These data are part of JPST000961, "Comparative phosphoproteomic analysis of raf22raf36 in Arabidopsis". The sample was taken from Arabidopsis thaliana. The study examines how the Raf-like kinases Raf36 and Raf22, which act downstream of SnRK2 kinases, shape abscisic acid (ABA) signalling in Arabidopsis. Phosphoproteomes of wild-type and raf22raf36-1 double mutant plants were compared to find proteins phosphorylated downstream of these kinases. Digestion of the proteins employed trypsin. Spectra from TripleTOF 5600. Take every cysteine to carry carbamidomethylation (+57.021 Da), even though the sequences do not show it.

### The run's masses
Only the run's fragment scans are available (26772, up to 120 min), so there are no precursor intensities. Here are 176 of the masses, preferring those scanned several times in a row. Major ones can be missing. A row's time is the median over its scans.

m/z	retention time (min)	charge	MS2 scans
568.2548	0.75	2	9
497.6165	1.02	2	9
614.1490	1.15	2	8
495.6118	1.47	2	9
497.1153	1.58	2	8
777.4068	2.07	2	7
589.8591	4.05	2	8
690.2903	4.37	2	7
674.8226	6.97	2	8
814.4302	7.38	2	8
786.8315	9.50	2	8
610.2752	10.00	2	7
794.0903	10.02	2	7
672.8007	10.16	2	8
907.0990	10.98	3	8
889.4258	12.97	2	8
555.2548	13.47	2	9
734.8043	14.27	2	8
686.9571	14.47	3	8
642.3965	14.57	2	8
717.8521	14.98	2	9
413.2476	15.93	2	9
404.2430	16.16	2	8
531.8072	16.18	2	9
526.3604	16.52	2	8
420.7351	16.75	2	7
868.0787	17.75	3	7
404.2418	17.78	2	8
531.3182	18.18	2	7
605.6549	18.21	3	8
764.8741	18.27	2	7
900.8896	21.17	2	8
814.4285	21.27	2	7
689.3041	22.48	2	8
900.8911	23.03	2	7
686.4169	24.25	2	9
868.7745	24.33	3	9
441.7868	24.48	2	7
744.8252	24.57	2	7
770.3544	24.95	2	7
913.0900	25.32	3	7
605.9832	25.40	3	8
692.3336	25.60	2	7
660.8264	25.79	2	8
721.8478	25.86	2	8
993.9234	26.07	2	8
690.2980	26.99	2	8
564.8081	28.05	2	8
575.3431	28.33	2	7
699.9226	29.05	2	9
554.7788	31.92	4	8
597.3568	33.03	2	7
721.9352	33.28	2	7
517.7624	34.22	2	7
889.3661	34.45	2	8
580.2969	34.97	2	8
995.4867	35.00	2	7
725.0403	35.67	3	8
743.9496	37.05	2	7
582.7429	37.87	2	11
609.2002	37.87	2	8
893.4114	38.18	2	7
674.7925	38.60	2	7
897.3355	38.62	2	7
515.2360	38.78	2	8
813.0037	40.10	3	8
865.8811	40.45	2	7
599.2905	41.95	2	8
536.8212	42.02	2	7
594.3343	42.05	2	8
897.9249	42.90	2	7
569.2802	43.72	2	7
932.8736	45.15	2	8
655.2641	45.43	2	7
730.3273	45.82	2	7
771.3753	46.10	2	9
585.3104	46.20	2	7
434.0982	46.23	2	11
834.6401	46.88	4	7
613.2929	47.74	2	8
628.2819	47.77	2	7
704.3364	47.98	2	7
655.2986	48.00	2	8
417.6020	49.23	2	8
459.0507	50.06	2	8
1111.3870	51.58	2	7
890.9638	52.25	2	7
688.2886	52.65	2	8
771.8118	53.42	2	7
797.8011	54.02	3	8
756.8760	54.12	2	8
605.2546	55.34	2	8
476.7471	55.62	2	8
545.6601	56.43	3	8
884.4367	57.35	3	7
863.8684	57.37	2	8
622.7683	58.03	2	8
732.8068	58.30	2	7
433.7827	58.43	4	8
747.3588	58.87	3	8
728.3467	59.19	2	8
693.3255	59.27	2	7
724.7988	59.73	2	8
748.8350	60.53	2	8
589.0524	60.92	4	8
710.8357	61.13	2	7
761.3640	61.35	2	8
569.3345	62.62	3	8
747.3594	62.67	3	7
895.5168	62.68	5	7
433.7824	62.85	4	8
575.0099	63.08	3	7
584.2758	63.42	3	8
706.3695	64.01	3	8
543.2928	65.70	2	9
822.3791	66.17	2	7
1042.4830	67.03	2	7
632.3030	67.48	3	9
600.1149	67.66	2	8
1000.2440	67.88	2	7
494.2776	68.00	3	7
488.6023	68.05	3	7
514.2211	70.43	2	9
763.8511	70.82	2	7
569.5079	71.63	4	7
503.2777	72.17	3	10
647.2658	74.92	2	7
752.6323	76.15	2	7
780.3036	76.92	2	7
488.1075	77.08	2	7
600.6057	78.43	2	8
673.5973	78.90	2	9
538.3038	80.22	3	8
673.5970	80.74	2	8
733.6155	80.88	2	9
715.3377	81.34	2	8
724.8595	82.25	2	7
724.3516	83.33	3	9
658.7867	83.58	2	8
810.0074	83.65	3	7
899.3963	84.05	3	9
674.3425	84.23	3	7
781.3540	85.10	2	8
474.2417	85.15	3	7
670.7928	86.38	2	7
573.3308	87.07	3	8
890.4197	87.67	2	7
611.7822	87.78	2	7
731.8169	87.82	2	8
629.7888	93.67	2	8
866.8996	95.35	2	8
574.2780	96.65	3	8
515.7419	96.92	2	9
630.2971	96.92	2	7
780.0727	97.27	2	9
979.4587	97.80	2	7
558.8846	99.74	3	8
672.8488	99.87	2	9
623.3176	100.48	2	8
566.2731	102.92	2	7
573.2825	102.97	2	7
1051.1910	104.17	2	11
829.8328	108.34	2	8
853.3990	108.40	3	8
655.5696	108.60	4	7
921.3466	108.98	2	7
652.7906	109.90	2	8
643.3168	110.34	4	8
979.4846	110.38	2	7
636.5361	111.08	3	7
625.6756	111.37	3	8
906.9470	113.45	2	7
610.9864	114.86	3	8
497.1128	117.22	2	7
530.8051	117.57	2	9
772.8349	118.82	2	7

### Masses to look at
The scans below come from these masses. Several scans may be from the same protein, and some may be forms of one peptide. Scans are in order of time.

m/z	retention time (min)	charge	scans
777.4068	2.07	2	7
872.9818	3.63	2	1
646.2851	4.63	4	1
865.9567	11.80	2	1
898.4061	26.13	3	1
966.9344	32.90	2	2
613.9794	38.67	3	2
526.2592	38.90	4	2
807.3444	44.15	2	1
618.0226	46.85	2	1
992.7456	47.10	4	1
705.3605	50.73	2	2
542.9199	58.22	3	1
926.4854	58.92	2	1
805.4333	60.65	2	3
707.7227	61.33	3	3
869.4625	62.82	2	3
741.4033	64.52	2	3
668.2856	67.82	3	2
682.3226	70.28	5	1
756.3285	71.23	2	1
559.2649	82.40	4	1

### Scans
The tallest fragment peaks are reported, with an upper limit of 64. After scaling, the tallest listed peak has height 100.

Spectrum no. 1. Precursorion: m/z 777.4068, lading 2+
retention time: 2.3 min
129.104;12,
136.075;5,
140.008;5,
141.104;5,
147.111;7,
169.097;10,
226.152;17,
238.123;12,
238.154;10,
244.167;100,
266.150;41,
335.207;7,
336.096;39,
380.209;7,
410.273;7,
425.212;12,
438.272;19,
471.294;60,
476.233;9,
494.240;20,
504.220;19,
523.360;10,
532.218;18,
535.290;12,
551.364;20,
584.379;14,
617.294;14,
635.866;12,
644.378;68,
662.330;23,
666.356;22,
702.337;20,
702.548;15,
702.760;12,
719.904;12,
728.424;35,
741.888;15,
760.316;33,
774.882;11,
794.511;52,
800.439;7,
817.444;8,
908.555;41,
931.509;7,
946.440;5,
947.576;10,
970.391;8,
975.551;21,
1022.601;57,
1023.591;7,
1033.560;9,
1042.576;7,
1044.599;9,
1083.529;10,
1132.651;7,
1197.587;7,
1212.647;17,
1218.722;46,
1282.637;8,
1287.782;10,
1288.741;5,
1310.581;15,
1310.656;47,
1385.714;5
Putative peptide: APS[Phospho]PVNNPLLGGIPK
Estimated confidence: 99%
Source protein: Protein TOPLESS (TPL, Q94AI7)
Fragment ions: y1-H2O at 129.104, a2 at 141.104, y1 at 147.111, b2 at 169.097, b3-H3PO4 at 238.123, y2 at 244.167, b3 at 336.096, internal PVNN at 425.212, internal NPLL at 438.272, y5 at 471.294, a5 at 504.220, b5 at 532.218, y6 at 584.379, y13-H3PO4²⁺ at 644.378, b7-H3PO4 at 662.330, p-H3PO4²⁺ at 728.424, y14²⁺ at 741.888, b7 at 760.316, y8 at 794.511, y9 at 908.555, y10 at 1022.601, b11-H3PO4 at 1042.576, b10 at 1083.529, b12 at 1197.587, y12 at 1218.722, b13 at 1310.656, y13 at 1385.714

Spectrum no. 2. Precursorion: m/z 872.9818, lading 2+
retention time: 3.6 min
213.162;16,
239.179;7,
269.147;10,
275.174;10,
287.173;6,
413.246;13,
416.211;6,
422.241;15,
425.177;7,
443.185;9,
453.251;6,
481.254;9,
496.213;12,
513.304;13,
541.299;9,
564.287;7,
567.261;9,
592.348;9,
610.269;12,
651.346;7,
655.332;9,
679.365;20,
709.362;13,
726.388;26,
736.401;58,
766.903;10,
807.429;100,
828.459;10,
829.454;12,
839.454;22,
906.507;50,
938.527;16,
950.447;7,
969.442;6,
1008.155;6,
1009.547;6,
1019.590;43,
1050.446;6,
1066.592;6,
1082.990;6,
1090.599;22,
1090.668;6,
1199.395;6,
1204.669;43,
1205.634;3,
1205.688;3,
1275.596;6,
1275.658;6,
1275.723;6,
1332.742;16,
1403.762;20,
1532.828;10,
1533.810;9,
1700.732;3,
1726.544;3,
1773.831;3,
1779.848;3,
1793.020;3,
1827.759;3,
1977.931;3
Putative peptide: VIEAGANALVAGSAVFGAK
Estimated confidence: 99%
Source protein: Ribulose-5-phosphate-3-epimerase, chloroplastic (RPE, Q9SAU2)
Fragment ions: b2 at 213.162, y3 at 275.174, b4 at 413.246, y4 at 422.241, a6 at 513.304, b6 at 541.299, y6 at 592.348, b7 at 655.332, y7 at 679.365, b8-NH3 at 709.362, b8 at 726.388, y8 at 736.401, y17²⁺ at 766.903, y9 at 807.429, b9 at 839.454, y10 at 906.507, b10 at 938.527, y11 at 1019.590, b12 at 1066.592, y13 at 1204.669, y14 at 1275.723, y15 at 1332.742, y16 at 1403.762, y17 at 1532.828

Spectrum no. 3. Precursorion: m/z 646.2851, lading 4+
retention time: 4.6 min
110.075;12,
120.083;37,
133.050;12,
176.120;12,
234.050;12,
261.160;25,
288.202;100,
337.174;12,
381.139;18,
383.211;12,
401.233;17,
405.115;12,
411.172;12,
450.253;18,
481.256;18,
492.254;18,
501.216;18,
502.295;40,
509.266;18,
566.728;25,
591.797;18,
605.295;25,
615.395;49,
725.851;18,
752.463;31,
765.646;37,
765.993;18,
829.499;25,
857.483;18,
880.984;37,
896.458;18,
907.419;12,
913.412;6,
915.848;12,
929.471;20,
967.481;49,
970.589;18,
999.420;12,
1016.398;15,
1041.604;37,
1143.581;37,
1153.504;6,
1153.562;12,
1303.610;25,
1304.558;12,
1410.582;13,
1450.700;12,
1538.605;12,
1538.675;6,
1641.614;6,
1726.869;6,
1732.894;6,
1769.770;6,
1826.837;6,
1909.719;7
Putative peptide: KNEHM[Oxidation]TEDMFCDEFHLVDLR
Estimated confidence: 65%
Lower-ranked matches: KNEHMTEDM[Oxidation]FCDEFHLVDLR, 20%
The peaks do not settle the modification site.
Source protein: GDP-mannose 3,5-epimerase (At5g28840, Q93VR3)
Fragment ions (top candidate): imm(F) at 120.083, y2 at 288.202, y7²⁺ at 450.253, y4 at 502.295, b9²⁺ at 566.728, y11²⁺ at 725.851, b18³⁺ at 765.646, y14²⁺ at 913.412, b14²⁺ at 915.848, y9 at 1143.581, y10 at 1303.610, y11 at 1450.700

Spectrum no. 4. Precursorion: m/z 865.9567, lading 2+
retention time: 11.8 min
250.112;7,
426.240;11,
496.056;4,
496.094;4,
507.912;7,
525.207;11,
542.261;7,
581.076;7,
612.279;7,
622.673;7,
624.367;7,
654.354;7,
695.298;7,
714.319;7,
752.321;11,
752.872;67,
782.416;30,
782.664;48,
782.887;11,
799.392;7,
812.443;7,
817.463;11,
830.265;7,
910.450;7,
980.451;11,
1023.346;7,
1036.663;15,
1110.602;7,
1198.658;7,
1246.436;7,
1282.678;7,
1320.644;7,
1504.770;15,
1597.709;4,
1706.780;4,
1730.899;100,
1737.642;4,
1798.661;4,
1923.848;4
Putative peptide: LIPSLQVVEGVAS[Phospho]PNK
Estimated confidence: 90%
Source protein: Mediator of RNA polymerase II transcription subunit 14 (MED14, Q9SR02)
Fragment ions: y4 at 525.207, internal PSLQVV at 624.367, y7-H3PO4 at 654.354, y7 at 752.321, y14²⁺ at 752.872, y9 at 980.451, y12 at 1320.644, y14 at 1504.770, p at 1730.899

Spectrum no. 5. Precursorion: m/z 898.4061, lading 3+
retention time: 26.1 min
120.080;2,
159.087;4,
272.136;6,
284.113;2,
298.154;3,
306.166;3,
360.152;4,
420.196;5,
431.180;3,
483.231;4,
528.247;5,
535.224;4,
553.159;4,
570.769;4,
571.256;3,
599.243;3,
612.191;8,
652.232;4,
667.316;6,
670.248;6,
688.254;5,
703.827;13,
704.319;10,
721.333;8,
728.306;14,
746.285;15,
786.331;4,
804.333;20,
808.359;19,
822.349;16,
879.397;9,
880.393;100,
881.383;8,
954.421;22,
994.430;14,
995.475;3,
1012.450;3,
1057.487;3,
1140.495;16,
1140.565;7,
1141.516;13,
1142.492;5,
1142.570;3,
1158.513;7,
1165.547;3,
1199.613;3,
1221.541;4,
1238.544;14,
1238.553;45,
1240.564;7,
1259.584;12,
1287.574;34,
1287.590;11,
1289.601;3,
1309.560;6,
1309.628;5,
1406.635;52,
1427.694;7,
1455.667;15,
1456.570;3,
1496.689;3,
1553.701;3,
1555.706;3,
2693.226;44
Putative peptide: DRPNPSTGEWFPAPFDASSVDNMR
Estimated confidence: 99%
Source protein: Glycerol-3-phosphate acyltransferase, chloroplastic (ATS1, Q43307)
Fragment ions: imm(F) at 120.080, b2 at 272.136, internal PFD at 360.152, y3 at 420.196, b4 at 483.231, internal PAPFD at 528.247, y4 at 535.224, y10²⁺ at 571.256, b6 at 667.316, y13²⁺ at 703.827, y6 at 721.333, y7 at 808.359, y8 at 879.397, b9 at 954.421, y9 at 994.430, y19²⁺ at 1057.487, b10 at 1140.495, y10 at 1141.516, y11-NH3 at 1221.541, y11 at 1238.544, a11 at 1259.584, b11 at 1287.574, y23²⁺ at 1289.601, y12 at 1309.560, y13 at 1406.635, b13 at 1455.667, y14 at 1553.701

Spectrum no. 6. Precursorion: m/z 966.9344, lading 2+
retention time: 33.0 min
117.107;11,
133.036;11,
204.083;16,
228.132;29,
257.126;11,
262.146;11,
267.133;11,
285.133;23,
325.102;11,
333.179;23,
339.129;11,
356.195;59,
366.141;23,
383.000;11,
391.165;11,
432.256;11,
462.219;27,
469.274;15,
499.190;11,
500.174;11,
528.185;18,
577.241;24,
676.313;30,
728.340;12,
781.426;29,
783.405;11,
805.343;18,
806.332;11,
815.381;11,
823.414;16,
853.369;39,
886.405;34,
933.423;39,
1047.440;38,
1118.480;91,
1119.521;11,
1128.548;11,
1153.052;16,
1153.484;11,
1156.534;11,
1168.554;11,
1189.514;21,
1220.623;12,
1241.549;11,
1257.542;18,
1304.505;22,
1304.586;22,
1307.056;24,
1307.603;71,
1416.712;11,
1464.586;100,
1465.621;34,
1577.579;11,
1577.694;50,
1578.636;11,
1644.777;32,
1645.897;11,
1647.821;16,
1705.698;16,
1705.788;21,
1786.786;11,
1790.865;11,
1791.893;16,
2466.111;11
Putative peptide: VQQLCDAANQEVDEADK
Estimated confidence: 99%
Source protein: EMBRYO DEFECTIVE 3147 (EMB3147, Q8RU07)
Fragment ions: b2 at 228.132, internal QQ at 257.126, y3 at 333.179, b3 at 356.195, y4 at 462.219, b4 at 469.274, y5 at 577.241, y6 at 676.313, y7 at 805.343, b7 at 815.381, y15²⁺ at 853.369, b8 at 886.405, y8 at 933.423, y9 at 1047.440, y10 at 1118.480, y11 at 1189.514, b11 at 1257.542, y13 at 1464.586, y14 at 1577.694, b16 at 1786.786

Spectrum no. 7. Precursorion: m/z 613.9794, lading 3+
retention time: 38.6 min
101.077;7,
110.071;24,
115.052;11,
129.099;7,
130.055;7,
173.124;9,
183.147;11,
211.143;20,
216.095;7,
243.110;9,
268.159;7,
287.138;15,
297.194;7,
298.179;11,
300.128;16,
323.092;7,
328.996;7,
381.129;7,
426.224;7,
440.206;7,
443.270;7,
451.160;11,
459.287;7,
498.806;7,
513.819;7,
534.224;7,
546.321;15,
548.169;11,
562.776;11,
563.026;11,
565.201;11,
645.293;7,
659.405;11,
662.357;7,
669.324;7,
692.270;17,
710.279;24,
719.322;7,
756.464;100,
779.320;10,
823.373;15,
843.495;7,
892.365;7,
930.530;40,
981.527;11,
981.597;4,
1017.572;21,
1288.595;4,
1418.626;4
Putative peptide: NQHSDQLSSSPISQAIK
Estimated confidence: 99%
Source protein: N-terminal acetyltransferase B complex auxiliary subunit NAA25 (NAA25, F4KEY9)
Fragment ions: imm(H) at 110.071, internal PI at 211.143, b2 at 243.110, internal SQA at 287.138, internal SPI at 298.179, y4 at 459.287, b10-NH3²⁺ at 534.224, y5 at 546.321, b5-NH3 at 565.201, y6 at 659.405, b6-H2O at 692.270, b6 at 710.279, y7 at 756.464, b7 at 823.373, y8 at 843.495, y9 at 930.530, y10 at 1017.572

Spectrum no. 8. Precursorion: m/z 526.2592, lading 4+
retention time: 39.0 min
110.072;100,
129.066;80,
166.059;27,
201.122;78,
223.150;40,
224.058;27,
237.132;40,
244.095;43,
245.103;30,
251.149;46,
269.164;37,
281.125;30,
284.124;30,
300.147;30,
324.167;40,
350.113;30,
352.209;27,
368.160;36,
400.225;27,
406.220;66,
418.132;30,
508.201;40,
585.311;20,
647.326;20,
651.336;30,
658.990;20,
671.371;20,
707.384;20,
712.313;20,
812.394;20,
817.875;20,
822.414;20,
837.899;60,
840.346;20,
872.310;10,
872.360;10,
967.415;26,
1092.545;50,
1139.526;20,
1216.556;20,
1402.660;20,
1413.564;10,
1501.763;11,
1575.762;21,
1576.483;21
Putative peptide: AGADIVSVHCEQQSTIHLH
Estimated confidence: 85%
Source protein: Ribulose-5-phosphate-3-epimerase, chloroplastic (RPE, Q9SAU2)
Fragment ions: imm(H) at 110.072, b2 at 129.066, internal GAD at 244.095, y2-H2O at 251.149, y2 at 269.164, internal SVH at 324.167, y3 at 406.220, y6 at 707.384, y14²⁺ at 837.899, y9 at 1092.545, b11 at 1139.526, y13 at 1575.762

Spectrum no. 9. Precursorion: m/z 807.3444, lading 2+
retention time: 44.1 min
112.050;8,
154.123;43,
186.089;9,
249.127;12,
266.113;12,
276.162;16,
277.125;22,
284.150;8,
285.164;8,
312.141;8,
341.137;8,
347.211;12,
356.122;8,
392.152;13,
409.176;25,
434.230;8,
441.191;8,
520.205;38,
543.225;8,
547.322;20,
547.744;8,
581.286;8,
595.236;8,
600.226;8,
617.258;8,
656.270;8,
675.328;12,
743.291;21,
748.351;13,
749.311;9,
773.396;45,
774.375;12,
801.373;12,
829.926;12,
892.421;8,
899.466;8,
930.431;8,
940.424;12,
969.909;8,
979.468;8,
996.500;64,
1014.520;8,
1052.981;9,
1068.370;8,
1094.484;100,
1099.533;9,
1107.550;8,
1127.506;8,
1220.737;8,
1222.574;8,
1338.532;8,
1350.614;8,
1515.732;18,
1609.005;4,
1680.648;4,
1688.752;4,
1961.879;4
Putative peptide: FEDQPGS[Phospho]PESLATR
Estimated confidence: 99%
Source protein: Protein NPGR1 (NPGR1, Q9CB03)
Fragment ions: a2 at 249.127, y2 at 276.162, b3 at 392.152, b4 at 520.205, y5 at 547.322, y10²⁺ at 547.744, b5-NH3 at 600.226, b5 at 617.258, b6-H2O at 656.270, b7-H3PO4 at 743.291, y9-H3PO4 at 899.466, y8 at 940.424, y10-H3PO4 at 996.500, y10 at 1094.484, b12 at 1338.532

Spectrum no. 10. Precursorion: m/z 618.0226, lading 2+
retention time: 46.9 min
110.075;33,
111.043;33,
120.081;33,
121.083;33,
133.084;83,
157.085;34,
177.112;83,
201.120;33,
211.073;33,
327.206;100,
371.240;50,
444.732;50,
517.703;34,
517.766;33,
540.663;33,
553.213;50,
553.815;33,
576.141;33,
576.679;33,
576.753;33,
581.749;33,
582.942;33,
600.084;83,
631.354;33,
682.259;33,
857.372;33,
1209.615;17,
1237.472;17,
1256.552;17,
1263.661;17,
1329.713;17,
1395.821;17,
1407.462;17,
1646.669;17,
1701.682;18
Putative peptide: unidentified

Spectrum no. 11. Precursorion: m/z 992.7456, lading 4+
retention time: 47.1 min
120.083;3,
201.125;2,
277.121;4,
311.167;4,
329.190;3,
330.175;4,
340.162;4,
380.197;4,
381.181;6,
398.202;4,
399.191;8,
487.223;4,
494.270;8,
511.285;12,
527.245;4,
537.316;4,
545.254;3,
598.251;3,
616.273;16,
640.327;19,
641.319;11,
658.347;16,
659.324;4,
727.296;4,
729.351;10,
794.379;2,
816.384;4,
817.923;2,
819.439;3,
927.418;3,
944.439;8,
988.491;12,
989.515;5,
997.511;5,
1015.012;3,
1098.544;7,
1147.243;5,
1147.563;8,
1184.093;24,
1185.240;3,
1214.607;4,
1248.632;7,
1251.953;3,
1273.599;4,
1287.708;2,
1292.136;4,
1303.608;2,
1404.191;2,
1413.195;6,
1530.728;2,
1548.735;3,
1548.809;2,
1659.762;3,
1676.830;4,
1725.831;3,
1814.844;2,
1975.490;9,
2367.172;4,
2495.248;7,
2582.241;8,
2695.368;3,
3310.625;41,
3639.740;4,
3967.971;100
Putative peptide: QSISLEPGGQFELSGAPLETLHQTCAEVNSHLYQVK
Estimated confidence: 90%
Source protein: Glutamate--cysteine ligase, chloroplastic (GSH1, P46309)
Fragment ions: imm(F) at 120.083, internal SI at 201.125, b3-H2O at 311.167, y8³⁺ at 330.175, internal PGGQ at 340.162, b4-H2O at 398.202, b4-NH3 at 399.191, b5-H2O at 511.285, internal PGGQFE at 616.273, b6-H2O at 640.327, b6-NH3 at 641.319, b6 at 658.347, p-NH3⁴⁺ at 988.491, b10 at 997.511, y31³⁺ at 1147.243, y20²⁺ at 1184.093, b12 at 1273.599, y25-NH3²⁺ at 1404.191, b15 at 1530.728, y13 at 1548.735, b31²⁺ at 1659.762, y14 at 1676.830, y20 at 2367.172, y22 at 2495.248, y23 at 2582.241, y24 at 2695.368, y30 at 3310.625, y33 at 3639.740, p at 3967.971

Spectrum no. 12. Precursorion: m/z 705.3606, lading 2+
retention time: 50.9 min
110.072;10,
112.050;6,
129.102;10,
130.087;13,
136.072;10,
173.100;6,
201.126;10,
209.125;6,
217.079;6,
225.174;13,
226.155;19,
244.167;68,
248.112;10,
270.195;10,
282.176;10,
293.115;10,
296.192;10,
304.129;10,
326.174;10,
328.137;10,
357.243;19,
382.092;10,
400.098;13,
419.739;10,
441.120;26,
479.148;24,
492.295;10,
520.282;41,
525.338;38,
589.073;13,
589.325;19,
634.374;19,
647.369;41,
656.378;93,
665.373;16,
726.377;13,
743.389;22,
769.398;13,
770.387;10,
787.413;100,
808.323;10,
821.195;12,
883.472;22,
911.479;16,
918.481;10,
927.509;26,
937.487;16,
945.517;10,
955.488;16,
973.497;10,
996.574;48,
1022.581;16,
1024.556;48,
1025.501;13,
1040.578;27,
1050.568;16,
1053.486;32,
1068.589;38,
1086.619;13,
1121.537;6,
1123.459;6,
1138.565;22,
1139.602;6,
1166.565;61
Putative peptide: RLSYPTS[Phospho]PALPK
Estimated confidence: 55%
Lower-ranked matches: RLSYPT[Phospho]SPALPK, 10%
The peaks do not settle the modification site.
Source protein: Protein IQ-DOMAIN 2 (IQD2, Q93ZH7), if the peptide is right
Fragment ions (top candidate): y1-H2O at 129.102, y1-NH3 at 130.087, internal LS at 201.126, y2-H2O at 226.155, y2 at 244.167, b2 at 270.195, y3 at 357.243, a4 at 492.295, b4 at 520.282, y5 at 525.338, p-H3PO4²⁺ at 656.378, b7-H3PO4 at 787.413, b9-H3PO4 at 955.488, b9 at 1053.486, b10-H3PO4 at 1068.589, a10 at 1138.565, b10 at 1166.565

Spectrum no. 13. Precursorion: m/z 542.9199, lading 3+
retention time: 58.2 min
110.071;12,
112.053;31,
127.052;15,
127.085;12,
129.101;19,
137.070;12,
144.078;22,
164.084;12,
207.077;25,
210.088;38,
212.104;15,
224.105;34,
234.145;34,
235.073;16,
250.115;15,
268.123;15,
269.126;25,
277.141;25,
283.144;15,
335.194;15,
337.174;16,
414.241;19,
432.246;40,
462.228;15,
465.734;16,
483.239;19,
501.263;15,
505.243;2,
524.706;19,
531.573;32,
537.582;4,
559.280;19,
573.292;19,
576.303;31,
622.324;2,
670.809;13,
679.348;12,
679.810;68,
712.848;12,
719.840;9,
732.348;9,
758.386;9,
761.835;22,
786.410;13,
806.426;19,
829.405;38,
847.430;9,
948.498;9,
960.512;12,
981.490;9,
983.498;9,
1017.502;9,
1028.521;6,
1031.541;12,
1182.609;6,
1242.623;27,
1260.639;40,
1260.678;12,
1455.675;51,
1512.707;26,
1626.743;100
Putative peptide: NGPPNAHRPSS[Phospho]PTSK
Estimated confidence: 95%
Lower-ranked matches: NGPPNAHRPS[Phospho]SPTSK, 5%
The peaks do not settle the modification site.
Source protein: GBF-interacting protein 1 N-terminal domain-containing protein (Q9LVK1)
Fragment ions (top candidate): imm(H) at 110.071, y1-H2O at 129.101, a2 at 144.078, y2 at 234.145, b3 at 269.126, y3 at 335.194, y4-H2O at 414.241, y4 at 432.246, b9-H2O²⁺ at 462.228, y5-H3PO4 at 501.263, internal PNAHR at 576.303, y12-H2O²⁺ at 670.809, y13-H3PO4²⁺ at 679.348, y12²⁺ at 679.810, y13-NH3²⁺ at 719.840, b10 at 1028.521, y12-H3PO4 at 1260.639, y13 at 1455.675, y14 at 1512.707, p at 1626.743

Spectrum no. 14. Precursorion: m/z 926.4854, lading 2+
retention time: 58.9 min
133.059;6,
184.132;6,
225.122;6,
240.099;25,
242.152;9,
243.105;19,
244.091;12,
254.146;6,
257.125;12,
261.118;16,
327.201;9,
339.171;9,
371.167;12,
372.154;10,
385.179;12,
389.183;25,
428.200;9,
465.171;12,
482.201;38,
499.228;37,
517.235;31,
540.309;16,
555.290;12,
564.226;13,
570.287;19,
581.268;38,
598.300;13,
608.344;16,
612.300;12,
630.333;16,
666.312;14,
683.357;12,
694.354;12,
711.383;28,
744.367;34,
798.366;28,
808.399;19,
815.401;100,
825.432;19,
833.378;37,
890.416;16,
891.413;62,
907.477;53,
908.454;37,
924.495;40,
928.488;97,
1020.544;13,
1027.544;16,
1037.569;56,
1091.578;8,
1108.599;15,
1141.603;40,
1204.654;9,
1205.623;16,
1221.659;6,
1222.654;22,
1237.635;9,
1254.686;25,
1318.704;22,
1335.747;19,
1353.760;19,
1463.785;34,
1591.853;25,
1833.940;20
Putative peptide: QNANAVLNVIANLQQQN
Estimated confidence: 99%
Source protein: Aspartyl protease AED3 (AED3, O04496)
Fragment ions: y1 at 133.059, internal LQ at 242.152, b2 at 243.105, y2-NH3 at 244.091, internal QQ at 257.125, y2 at 261.118, y3-H2O at 371.167, y3-NH3 at 372.154, y3 at 389.183, b5-NH3 at 482.201, b5 at 499.228, y4 at 517.235, b6-NH3 at 581.268, b6 at 598.300, y5 at 630.333, b7-NH3 at 694.354, b7 at 711.383, y6 at 744.367, y7-NH3 at 798.366, b8-NH3 at 808.399, y7 at 815.401, b8 at 825.432, b9-NH3 at 907.477, b9 at 924.495, y8 at 928.488, b10-NH3 at 1020.544, y9 at 1027.544, b10 at 1037.569, b11-NH3 at 1091.578, b11 at 1108.599, y10 at 1141.603, b12-H2O at 1204.654, b12-NH3 at 1205.623, b12 at 1222.654, y11-NH3 at 1237.635, y11 at 1254.686, b13-NH3 at 1318.704, b13 at 1335.747, y12 at 1353.760, b14 at 1463.785, b15 at 1591.853

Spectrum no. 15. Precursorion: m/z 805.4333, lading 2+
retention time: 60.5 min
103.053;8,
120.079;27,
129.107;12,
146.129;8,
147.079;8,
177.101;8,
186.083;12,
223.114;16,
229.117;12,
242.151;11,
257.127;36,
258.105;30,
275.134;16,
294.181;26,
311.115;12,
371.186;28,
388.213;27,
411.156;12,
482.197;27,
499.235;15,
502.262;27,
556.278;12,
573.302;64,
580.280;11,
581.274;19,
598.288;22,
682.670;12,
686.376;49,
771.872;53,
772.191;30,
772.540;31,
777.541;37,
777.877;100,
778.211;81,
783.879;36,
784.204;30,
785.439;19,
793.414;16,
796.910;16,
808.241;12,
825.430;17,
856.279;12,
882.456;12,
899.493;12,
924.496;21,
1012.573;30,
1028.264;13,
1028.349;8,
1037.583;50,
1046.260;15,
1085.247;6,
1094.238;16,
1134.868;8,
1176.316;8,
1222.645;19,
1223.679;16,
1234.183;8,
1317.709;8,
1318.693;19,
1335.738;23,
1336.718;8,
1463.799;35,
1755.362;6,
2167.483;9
Against scan 14, the neutral mass is about 242.10 Da lighter. Shared peaks include scan 14's b5, b6, b8, b9, b10, b12, b13 and b14. Moved by the same mass: that scan's y3 to 147.079 (y1 here), y4 to 275.134 (y2 here), y6 to 502.262 (y4 here), y7 to 573.302 (y5 here), y8 to 686.376 (y6 here).
Putative peptide: QNANAVLNVIANLQQ
Estimated confidence: 99%
Source protein: Aspartyl protease AED3 (AED3, O04496)
Fragment ions: y1 at 147.079, internal LQ at 242.151, y2-NH3 at 258.105, y2 at 275.134, y3-NH3 at 371.186, y3 at 388.213, b4-NH3 at 411.156, b5-NH3 at 482.197, b5 at 499.235, y4 at 502.262, y5-NH3 at 556.278, y5 at 573.302, b6-H2O at 580.280, b6-NH3 at 581.274, b6 at 598.288, y6 at 686.376, y7 at 785.439, p-NH3²⁺ at 796.910, b8 at 825.430, y8-NH3 at 882.456, y8 at 899.493, b9 at 924.496, y9 at 1012.573, b10 at 1037.583, b12 at 1222.645, b13-H2O at 1317.709, b13-NH3 at 1318.693, b13 at 1335.738, b14 at 1463.799

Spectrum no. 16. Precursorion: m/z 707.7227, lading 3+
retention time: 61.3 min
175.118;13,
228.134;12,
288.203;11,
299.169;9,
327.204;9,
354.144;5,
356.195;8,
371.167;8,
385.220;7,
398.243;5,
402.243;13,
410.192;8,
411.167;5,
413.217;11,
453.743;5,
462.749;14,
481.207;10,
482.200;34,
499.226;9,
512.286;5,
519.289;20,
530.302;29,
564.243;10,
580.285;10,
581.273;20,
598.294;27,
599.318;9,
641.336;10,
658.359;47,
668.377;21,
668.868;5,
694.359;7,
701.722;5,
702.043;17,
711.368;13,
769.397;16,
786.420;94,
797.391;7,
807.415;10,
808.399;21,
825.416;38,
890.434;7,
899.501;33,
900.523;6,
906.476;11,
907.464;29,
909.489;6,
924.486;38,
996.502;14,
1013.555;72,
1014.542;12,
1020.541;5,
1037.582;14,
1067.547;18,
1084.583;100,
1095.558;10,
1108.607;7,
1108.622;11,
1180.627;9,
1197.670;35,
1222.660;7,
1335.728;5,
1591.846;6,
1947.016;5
Relative to scan 14, the neutral mass is about 269.19 Da heavier. The peaks in common include that scan's b7, b8, b9, b10, b11, b12, b13 and b15. Shifted by that mass: scan 14's y1 to 402.243 (y3 here), y2 to 530.302 (y4 here), y3 to 658.359 (y5 here), y4 to 786.420 (y6 here), y6 to 1013.555 (y8 here).
Putative peptide: QNANAVLNVIANLQQQNLR
Estimated confidence: 99%
Source protein: Aspartyl protease AED3 (AED3, O04496)
Fragment ions: y1 at 175.118, internal LN at 228.134, y2 at 288.203, internal IAN at 299.169, internal VLN at 327.204, internal QQN at 371.167, y3-NH3 at 385.220, y3 at 402.243, b4-NH3 at 411.167, b5-H2O at 481.207, b5-NH3 at 482.200, b5 at 499.226, y4 at 530.302, b6-H2O at 580.285, b6-NH3 at 581.273, b6 at 598.294, y5-NH3 at 641.336, y5 at 658.359, b7-NH3 at 694.359, p-H2O³⁺ at 701.722, p-NH3³⁺ at 702.043, b7 at 711.368, y6-NH3 at 769.397, y6 at 786.420, b8-H2O at 807.415, b8-NH3 at 808.399, b8 at 825.416, y7 at 899.501, b9-H2O at 906.476, b9-NH3 at 907.464, b9 at 924.486, y8-NH3 at 996.502, y8 at 1013.555, b10-NH3 at 1020.541, b10 at 1037.582, y9-NH3 at 1067.547, y9 at 1084.583, b11 at 1108.607, y10-NH3 at 1180.627, y10 at 1197.670, b12 at 1222.660, b13 at 1335.728, b15 at 1591.846, b18 at 1947.016

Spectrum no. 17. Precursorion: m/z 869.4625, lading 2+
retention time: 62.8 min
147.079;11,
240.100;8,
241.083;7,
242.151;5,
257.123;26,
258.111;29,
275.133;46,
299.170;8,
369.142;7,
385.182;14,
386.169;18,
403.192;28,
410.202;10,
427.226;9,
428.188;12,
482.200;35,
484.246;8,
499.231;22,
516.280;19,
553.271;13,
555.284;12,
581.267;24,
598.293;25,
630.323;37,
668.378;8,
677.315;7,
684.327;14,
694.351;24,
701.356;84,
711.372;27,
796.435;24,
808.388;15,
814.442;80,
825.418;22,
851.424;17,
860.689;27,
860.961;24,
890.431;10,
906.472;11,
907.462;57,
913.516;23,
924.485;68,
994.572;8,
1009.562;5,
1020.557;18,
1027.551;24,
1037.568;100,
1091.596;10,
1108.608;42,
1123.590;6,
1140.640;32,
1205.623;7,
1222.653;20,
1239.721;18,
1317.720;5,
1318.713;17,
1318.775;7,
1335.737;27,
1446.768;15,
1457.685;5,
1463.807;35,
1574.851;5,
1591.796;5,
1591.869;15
Relative to scan 14, this peptide measures about 114.05 Da lighter. Shared peaks include scan 14's b8, b9, b10, b11, b12, b13, b14 and b15. Moved by the same mass: scan 14's y3 to 275.133 (y2 here), y4 to 403.192 (y3 here), y5 to 516.280 (y4 here), y6 to 630.323 (y5 here), y7 to 701.356 (y6 here).
Putative peptide: QNANAVLNVIANLQQQ
Estimated confidence: 99%
Source protein: Aspartyl protease AED3 (AED3, O04496)
Fragment ions: y1 at 147.079, internal LQ at 242.151, y2-H2O at 257.123, y2-NH3 at 258.111, y2 at 275.133, internal IAN at 299.170, y3-H2O at 385.182, y3-NH3 at 386.169, y3 at 403.192, internal ANLQ at 427.226, b4 at 428.188, b5-NH3 at 482.200, b5 at 499.231, y4 at 516.280, b6-NH3 at 581.267, b6 at 598.293, y5 at 630.323, y6-NH3 at 684.327, b7-NH3 at 694.351, y6 at 701.356, b7 at 711.372, b8-NH3 at 808.388, y7 at 814.442, b8 at 825.418, p-NH3²⁺ at 860.961, b9-H2O at 906.472, b9-NH3 at 907.462, y8 at 913.516, b9 at 924.485, b10-NH3 at 1020.557, y9 at 1027.551, b10 at 1037.568, b11-NH3 at 1091.596, b11 at 1108.608, y10-NH3 at 1123.590, y10 at 1140.640, b12-NH3 at 1205.623, b12 at 1222.653, y11 at 1239.721, b13-H2O at 1317.720, b13-NH3 at 1318.713, b13 at 1335.737, b14-NH3 at 1446.768, b14 at 1463.807, b15-NH3 at 1574.851, b15 at 1591.869

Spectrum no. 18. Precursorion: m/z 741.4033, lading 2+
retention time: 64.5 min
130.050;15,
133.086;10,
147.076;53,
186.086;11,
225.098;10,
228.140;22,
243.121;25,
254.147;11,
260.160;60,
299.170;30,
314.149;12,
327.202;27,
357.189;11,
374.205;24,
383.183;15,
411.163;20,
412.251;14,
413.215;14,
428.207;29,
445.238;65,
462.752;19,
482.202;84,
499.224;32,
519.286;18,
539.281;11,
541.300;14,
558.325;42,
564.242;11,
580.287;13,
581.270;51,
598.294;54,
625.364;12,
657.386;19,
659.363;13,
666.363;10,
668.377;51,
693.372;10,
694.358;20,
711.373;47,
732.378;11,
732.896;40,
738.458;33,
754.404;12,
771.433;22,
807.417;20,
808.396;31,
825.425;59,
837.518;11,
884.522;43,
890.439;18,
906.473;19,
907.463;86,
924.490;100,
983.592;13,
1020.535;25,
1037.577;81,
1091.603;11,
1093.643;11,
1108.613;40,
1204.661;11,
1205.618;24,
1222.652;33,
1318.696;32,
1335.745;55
Relative to scan 15, this peptide measures about 128.06 Da lighter. The peaks in common include scan 15's b5, b6, b8, b9, b10, b12, b13 and y1. Moved by the same mass: that scan's y3 to 260.160 (y2 here), y4 to 374.205 (y3 here), y5 to 445.238 (y4 here), y6 to 558.325 (y5 here), y7 to 657.386 (y6 here).
Putative peptide: QNANAVLNVIANLQ
Estimated confidence: 99%
Source protein: Aspartyl protease AED3 (AED3, O04496)
Fragment ions: y1-NH3 at 130.050, y1 at 147.076, internal NA at 186.086, b2-H2O at 225.098, y2 at 260.160, internal IAN at 299.170, b3 at 314.149, internal VLN at 327.202, y3 at 374.205, b4-NH3 at 411.163, y4-NH3 at 428.207, y4 at 445.238, b5-NH3 at 482.202, b5 at 499.224, y5-NH3 at 541.300, y5 at 558.325, b6-H2O at 580.287, b6-NH3 at 581.270, b6 at 598.294, y6 at 657.386, b7-H2O at 693.372, b7-NH3 at 694.358, b7 at 711.373, p-NH3²⁺ at 732.896, y7-NH3 at 754.404, y7 at 771.433, b8-H2O at 807.417, b8-NH3 at 808.396, b8 at 825.425, y8 at 884.522, b9-H2O at 906.473, b9-NH3 at 907.463, b9 at 924.490, y9 at 983.592, b10-NH3 at 1020.535, b10 at 1037.577, b11-NH3 at 1091.603, b11 at 1108.613, b12-H2O at 1204.661, b12-NH3 at 1205.618, b12 at 1222.652, b13-NH3 at 1318.696, b13 at 1335.745

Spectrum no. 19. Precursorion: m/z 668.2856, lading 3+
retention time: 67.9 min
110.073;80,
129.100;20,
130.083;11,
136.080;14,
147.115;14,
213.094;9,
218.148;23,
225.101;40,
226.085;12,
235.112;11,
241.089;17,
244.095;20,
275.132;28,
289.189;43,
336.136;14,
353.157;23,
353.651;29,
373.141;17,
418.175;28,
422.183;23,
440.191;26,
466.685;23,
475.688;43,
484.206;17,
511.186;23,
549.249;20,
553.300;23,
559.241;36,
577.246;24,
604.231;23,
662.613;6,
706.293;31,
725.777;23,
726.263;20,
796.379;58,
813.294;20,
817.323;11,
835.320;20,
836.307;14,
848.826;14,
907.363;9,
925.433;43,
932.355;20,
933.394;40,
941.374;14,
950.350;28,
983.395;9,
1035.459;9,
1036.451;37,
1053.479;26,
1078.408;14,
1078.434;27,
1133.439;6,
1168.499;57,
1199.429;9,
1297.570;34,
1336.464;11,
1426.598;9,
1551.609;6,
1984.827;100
Putative peptide: HSQSHEEDQEENTYAAK
Estimated confidence: 99%
Source protein: Putative serine protease-like protein (Q8RWB6)
Fragment ions: imm(H) at 110.073, y1 at 147.115, y2 at 218.148, b2 at 225.101, internal DQ at 244.095, y3 at 289.189, b3-NH3 at 336.136, b3 at 353.157, b6²⁺ at 353.651, b7²⁺ at 418.175, b4-H2O at 422.183, b4 at 440.191, b8-H2O²⁺ at 466.685, b8²⁺ at 475.688, a5 at 549.249, y5 at 553.300, b5-H2O at 559.241, b5 at 577.246, b10²⁺ at 604.231, p-NH3³⁺ at 662.613, b6 at 706.293, b12²⁺ at 725.777, y7 at 796.379, b7-H2O at 817.323, b7 at 835.320, b14-H2O²⁺ at 848.826, y8 at 925.433, b8-H2O at 932.355, y16²⁺ at 933.394, b8 at 950.350, y9-H2O at 1035.459, y9-NH3 at 1036.451, y9 at 1053.479, b9 at 1078.408, y10 at 1168.499, y11 at 1297.570, y12 at 1426.598, b13 at 1551.609

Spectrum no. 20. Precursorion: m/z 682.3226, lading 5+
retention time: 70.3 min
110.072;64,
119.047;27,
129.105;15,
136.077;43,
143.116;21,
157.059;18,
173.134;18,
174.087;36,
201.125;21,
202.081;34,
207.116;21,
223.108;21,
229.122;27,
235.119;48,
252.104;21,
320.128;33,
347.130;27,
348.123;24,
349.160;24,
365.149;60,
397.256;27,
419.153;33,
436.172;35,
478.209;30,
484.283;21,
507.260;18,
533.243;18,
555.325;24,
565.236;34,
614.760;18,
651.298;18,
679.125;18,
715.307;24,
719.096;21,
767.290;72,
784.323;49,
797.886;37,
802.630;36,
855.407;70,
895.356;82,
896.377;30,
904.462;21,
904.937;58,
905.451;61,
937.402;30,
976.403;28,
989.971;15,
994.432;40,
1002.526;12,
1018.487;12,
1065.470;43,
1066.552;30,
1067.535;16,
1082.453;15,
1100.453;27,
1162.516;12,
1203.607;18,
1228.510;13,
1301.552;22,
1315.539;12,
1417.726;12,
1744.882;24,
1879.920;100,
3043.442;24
Putative peptide: NSYAVPHNESSDQVAVDIDYHHNM[Oxidation]LASHLK
Estimated confidence: 90%
Source protein: Eukaryotic translation initiation factor 3 subunit F (TIF3F1, O04202)
Fragment ions: imm(H) at 110.072, imm(Y) at 136.077, a2 at 174.087, b2 at 202.081, internal PH at 235.119, b3-H2O at 347.130, b3-NH3 at 348.123, internal PHN at 349.160, b3 at 365.149, y3 at 397.256, b4-NH3 at 419.153, y4 at 484.283, y5 at 555.325, internal PHNES at 565.236, b13²⁺ at 715.307, y13²⁺ at 797.886, y14²⁺ at 855.407, y15²⁺ at 904.937, b9-H2O at 994.432, y9 at 1066.552, b10-NH3 at 1082.453, b21-H2O²⁺ at 1162.516, y10 at 1203.607, b12 at 1301.552, y15-CH4SO at 1744.882, y16 at 1879.920, y27 at 3043.442

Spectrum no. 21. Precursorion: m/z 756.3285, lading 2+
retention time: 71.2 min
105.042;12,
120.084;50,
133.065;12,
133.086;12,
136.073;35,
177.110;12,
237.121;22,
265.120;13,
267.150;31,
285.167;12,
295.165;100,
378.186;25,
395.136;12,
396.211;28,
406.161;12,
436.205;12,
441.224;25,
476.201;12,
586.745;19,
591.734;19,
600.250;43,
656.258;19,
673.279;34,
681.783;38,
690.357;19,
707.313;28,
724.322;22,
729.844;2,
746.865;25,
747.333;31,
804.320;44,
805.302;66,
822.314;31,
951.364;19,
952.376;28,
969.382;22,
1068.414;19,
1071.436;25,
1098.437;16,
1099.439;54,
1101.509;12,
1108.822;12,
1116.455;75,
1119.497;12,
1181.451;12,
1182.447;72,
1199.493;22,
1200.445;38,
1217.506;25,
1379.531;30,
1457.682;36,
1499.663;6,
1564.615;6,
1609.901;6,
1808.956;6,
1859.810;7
Putative peptide: QRSS[Phospho]PADFFTYL
Estimated confidence: 80%
Lower-ranked matches: QRS[Phospho]SPADFFTYL, 20%
The peaks do not settle the modification site.
Source protein: Transcription factor bHLH128 (BHLH128, Q8H102)
Fragment ions (top candidate): imm(F) at 120.084, imm(Y) at 136.073, internal TY-CO at 237.121, internal TY at 265.120, b2 at 285.167, y2 at 295.165, y3 at 396.211, b8-H3PO4²⁺ at 436.205, b4-H3PO4 at 441.224, b10-H2O²⁺ at 600.250, b11-H2O²⁺ at 681.783, y5 at 690.357, p-H2O²⁺ at 747.333, b7 at 822.314, b8-H2O at 951.364, b8 at 969.382, b9-H2O at 1098.437, b9-NH3 at 1099.439, b9 at 1116.455, b10-H2O at 1199.493, b10 at 1217.506

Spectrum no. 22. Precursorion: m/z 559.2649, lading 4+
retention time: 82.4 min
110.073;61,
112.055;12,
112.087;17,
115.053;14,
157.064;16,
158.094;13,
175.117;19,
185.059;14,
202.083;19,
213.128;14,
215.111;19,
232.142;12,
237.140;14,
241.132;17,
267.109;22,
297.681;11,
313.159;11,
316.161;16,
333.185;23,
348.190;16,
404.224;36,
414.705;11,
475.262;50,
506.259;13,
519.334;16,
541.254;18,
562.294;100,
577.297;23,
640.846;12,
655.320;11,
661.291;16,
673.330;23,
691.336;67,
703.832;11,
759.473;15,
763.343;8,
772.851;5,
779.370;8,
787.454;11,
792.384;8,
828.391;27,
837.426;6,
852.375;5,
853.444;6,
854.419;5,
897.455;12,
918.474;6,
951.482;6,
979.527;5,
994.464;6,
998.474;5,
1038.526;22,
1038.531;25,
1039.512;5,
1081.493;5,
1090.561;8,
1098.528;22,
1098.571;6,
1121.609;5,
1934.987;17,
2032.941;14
Putative peptide: SNTS[Phospho]DTRPRTPIHESAATGR
Estimated confidence: 30%
Lower-ranked matches: SNTSDTRPRT[Phospho]PIHESAATGR, 30%; SNT[Phospho]SDTRPRTPIHESAATGR, 20%; SNTSDT[Phospho]RPRTPIHESAATGR, 15%
The peaks do not settle the modification site.
Source protein: PEARLI 4 protein (pEARLI 4, Q39177)
Fragment ions (top candidate): imm(H) at 110.073, imm(R-NH3) at 112.087, y1-NH3 at 158.094, y1 at 175.117, b2-NH3 at 185.059, b2 at 202.083, y2-NH3 at 215.111, y2 at 232.142, internal HE at 267.109, y3-NH3 at 316.161, y3 at 333.185, y4 at 404.224, y8²⁺ at 414.705, y5 at 475.262, y6 at 562.294, y7-H2O at 673.330, y7 at 691.336, b12²⁺ at 703.832, b13-H2O²⁺ at 763.343, y8 at 828.391, y10 at 1038.531, b10-H3PO4 at 1098.528, y18-H3PO4 at 1934.987, y18 at 2032.941

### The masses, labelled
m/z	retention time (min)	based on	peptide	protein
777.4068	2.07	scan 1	APS[Phospho]PVNNPLLGGIPK	TPL
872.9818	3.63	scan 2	VIEAGANALVAGSAVFGAK	RPE
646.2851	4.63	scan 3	KNEHM[Oxidation]TEDMFCDEFHLVDLR (site uncertain)	At5g28840
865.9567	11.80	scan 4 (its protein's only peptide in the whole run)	LIPSLQVVEGVAS[Phospho]PNK	MED14 (rests on one peptide)
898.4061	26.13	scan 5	DRPNPSTGEWFPAPFDASSVDNMR	ATS1
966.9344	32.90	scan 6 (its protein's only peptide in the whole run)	VQQLCDAANQEVDEADK	EMBRYO DEFECTIVE 3147 (Q8RU07) (rests on one peptide)
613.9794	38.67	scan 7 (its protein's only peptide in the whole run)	NQHSDQLSSSPISQAIK	NAA25 (rests on one peptide)
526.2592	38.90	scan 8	AGADIVSVHCEQQSTIHLH	RPE
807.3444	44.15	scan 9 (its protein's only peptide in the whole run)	FEDQPGS[Phospho]PESLATR	NPGR1 (rests on one peptide)
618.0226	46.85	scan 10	unlabelled	-
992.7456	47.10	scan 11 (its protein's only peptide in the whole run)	QSISLEPGGQFELSGAPLETLHQTCAEVNSHLYQVK	GSH1 (rests on one peptide)
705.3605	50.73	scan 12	RLSYPTS[Phospho]PALPK (uncertain)	IQD2, if the peptide is right
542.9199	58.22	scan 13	NGPPNAHRPSS[Phospho]PTSK (site uncertain)	GBF-interacting protein 1 N-terminal domain-containing protein (Q9LVK1)
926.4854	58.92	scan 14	QNANAVLNVIANLQQQN	AED3
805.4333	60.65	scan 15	QNANAVLNVIANLQQ	AED3
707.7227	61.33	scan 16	QNANAVLNVIANLQQQNLR	AED3
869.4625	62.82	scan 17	QNANAVLNVIANLQQQ	AED3
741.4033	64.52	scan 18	QNANAVLNVIANLQ	AED3
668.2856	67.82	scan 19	HSQSHEEDQEENTYAAK	Putative serine protease-like protein (Q8RWB6)
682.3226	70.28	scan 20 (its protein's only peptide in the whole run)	NSYAVPHNESSDQVAVDIDYHHNM[Oxidation]LASHLK	TIF3F1 (rests on one peptide)
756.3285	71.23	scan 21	QRSS[Phospho]PADFFTYL (site uncertain)	BHLH128
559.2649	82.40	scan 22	SNTS[Phospho]DTRPRTPIHESAATGR (site uncertain)	pEARLI 4

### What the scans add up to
- Scans 2 and 8: 2 peptides of Ribulose-5-phosphate-3-epimerase, chloroplastic (RPE, Q9SAU2). These scans cover residues 137-155 and 243-261 of its 281 residues.
- Scans 14, 15, 16, 17 and 18: 5 peptides of Aspartyl protease AED3 (AED3, O04496). These scans cover residues 413-431 of its 449 residues.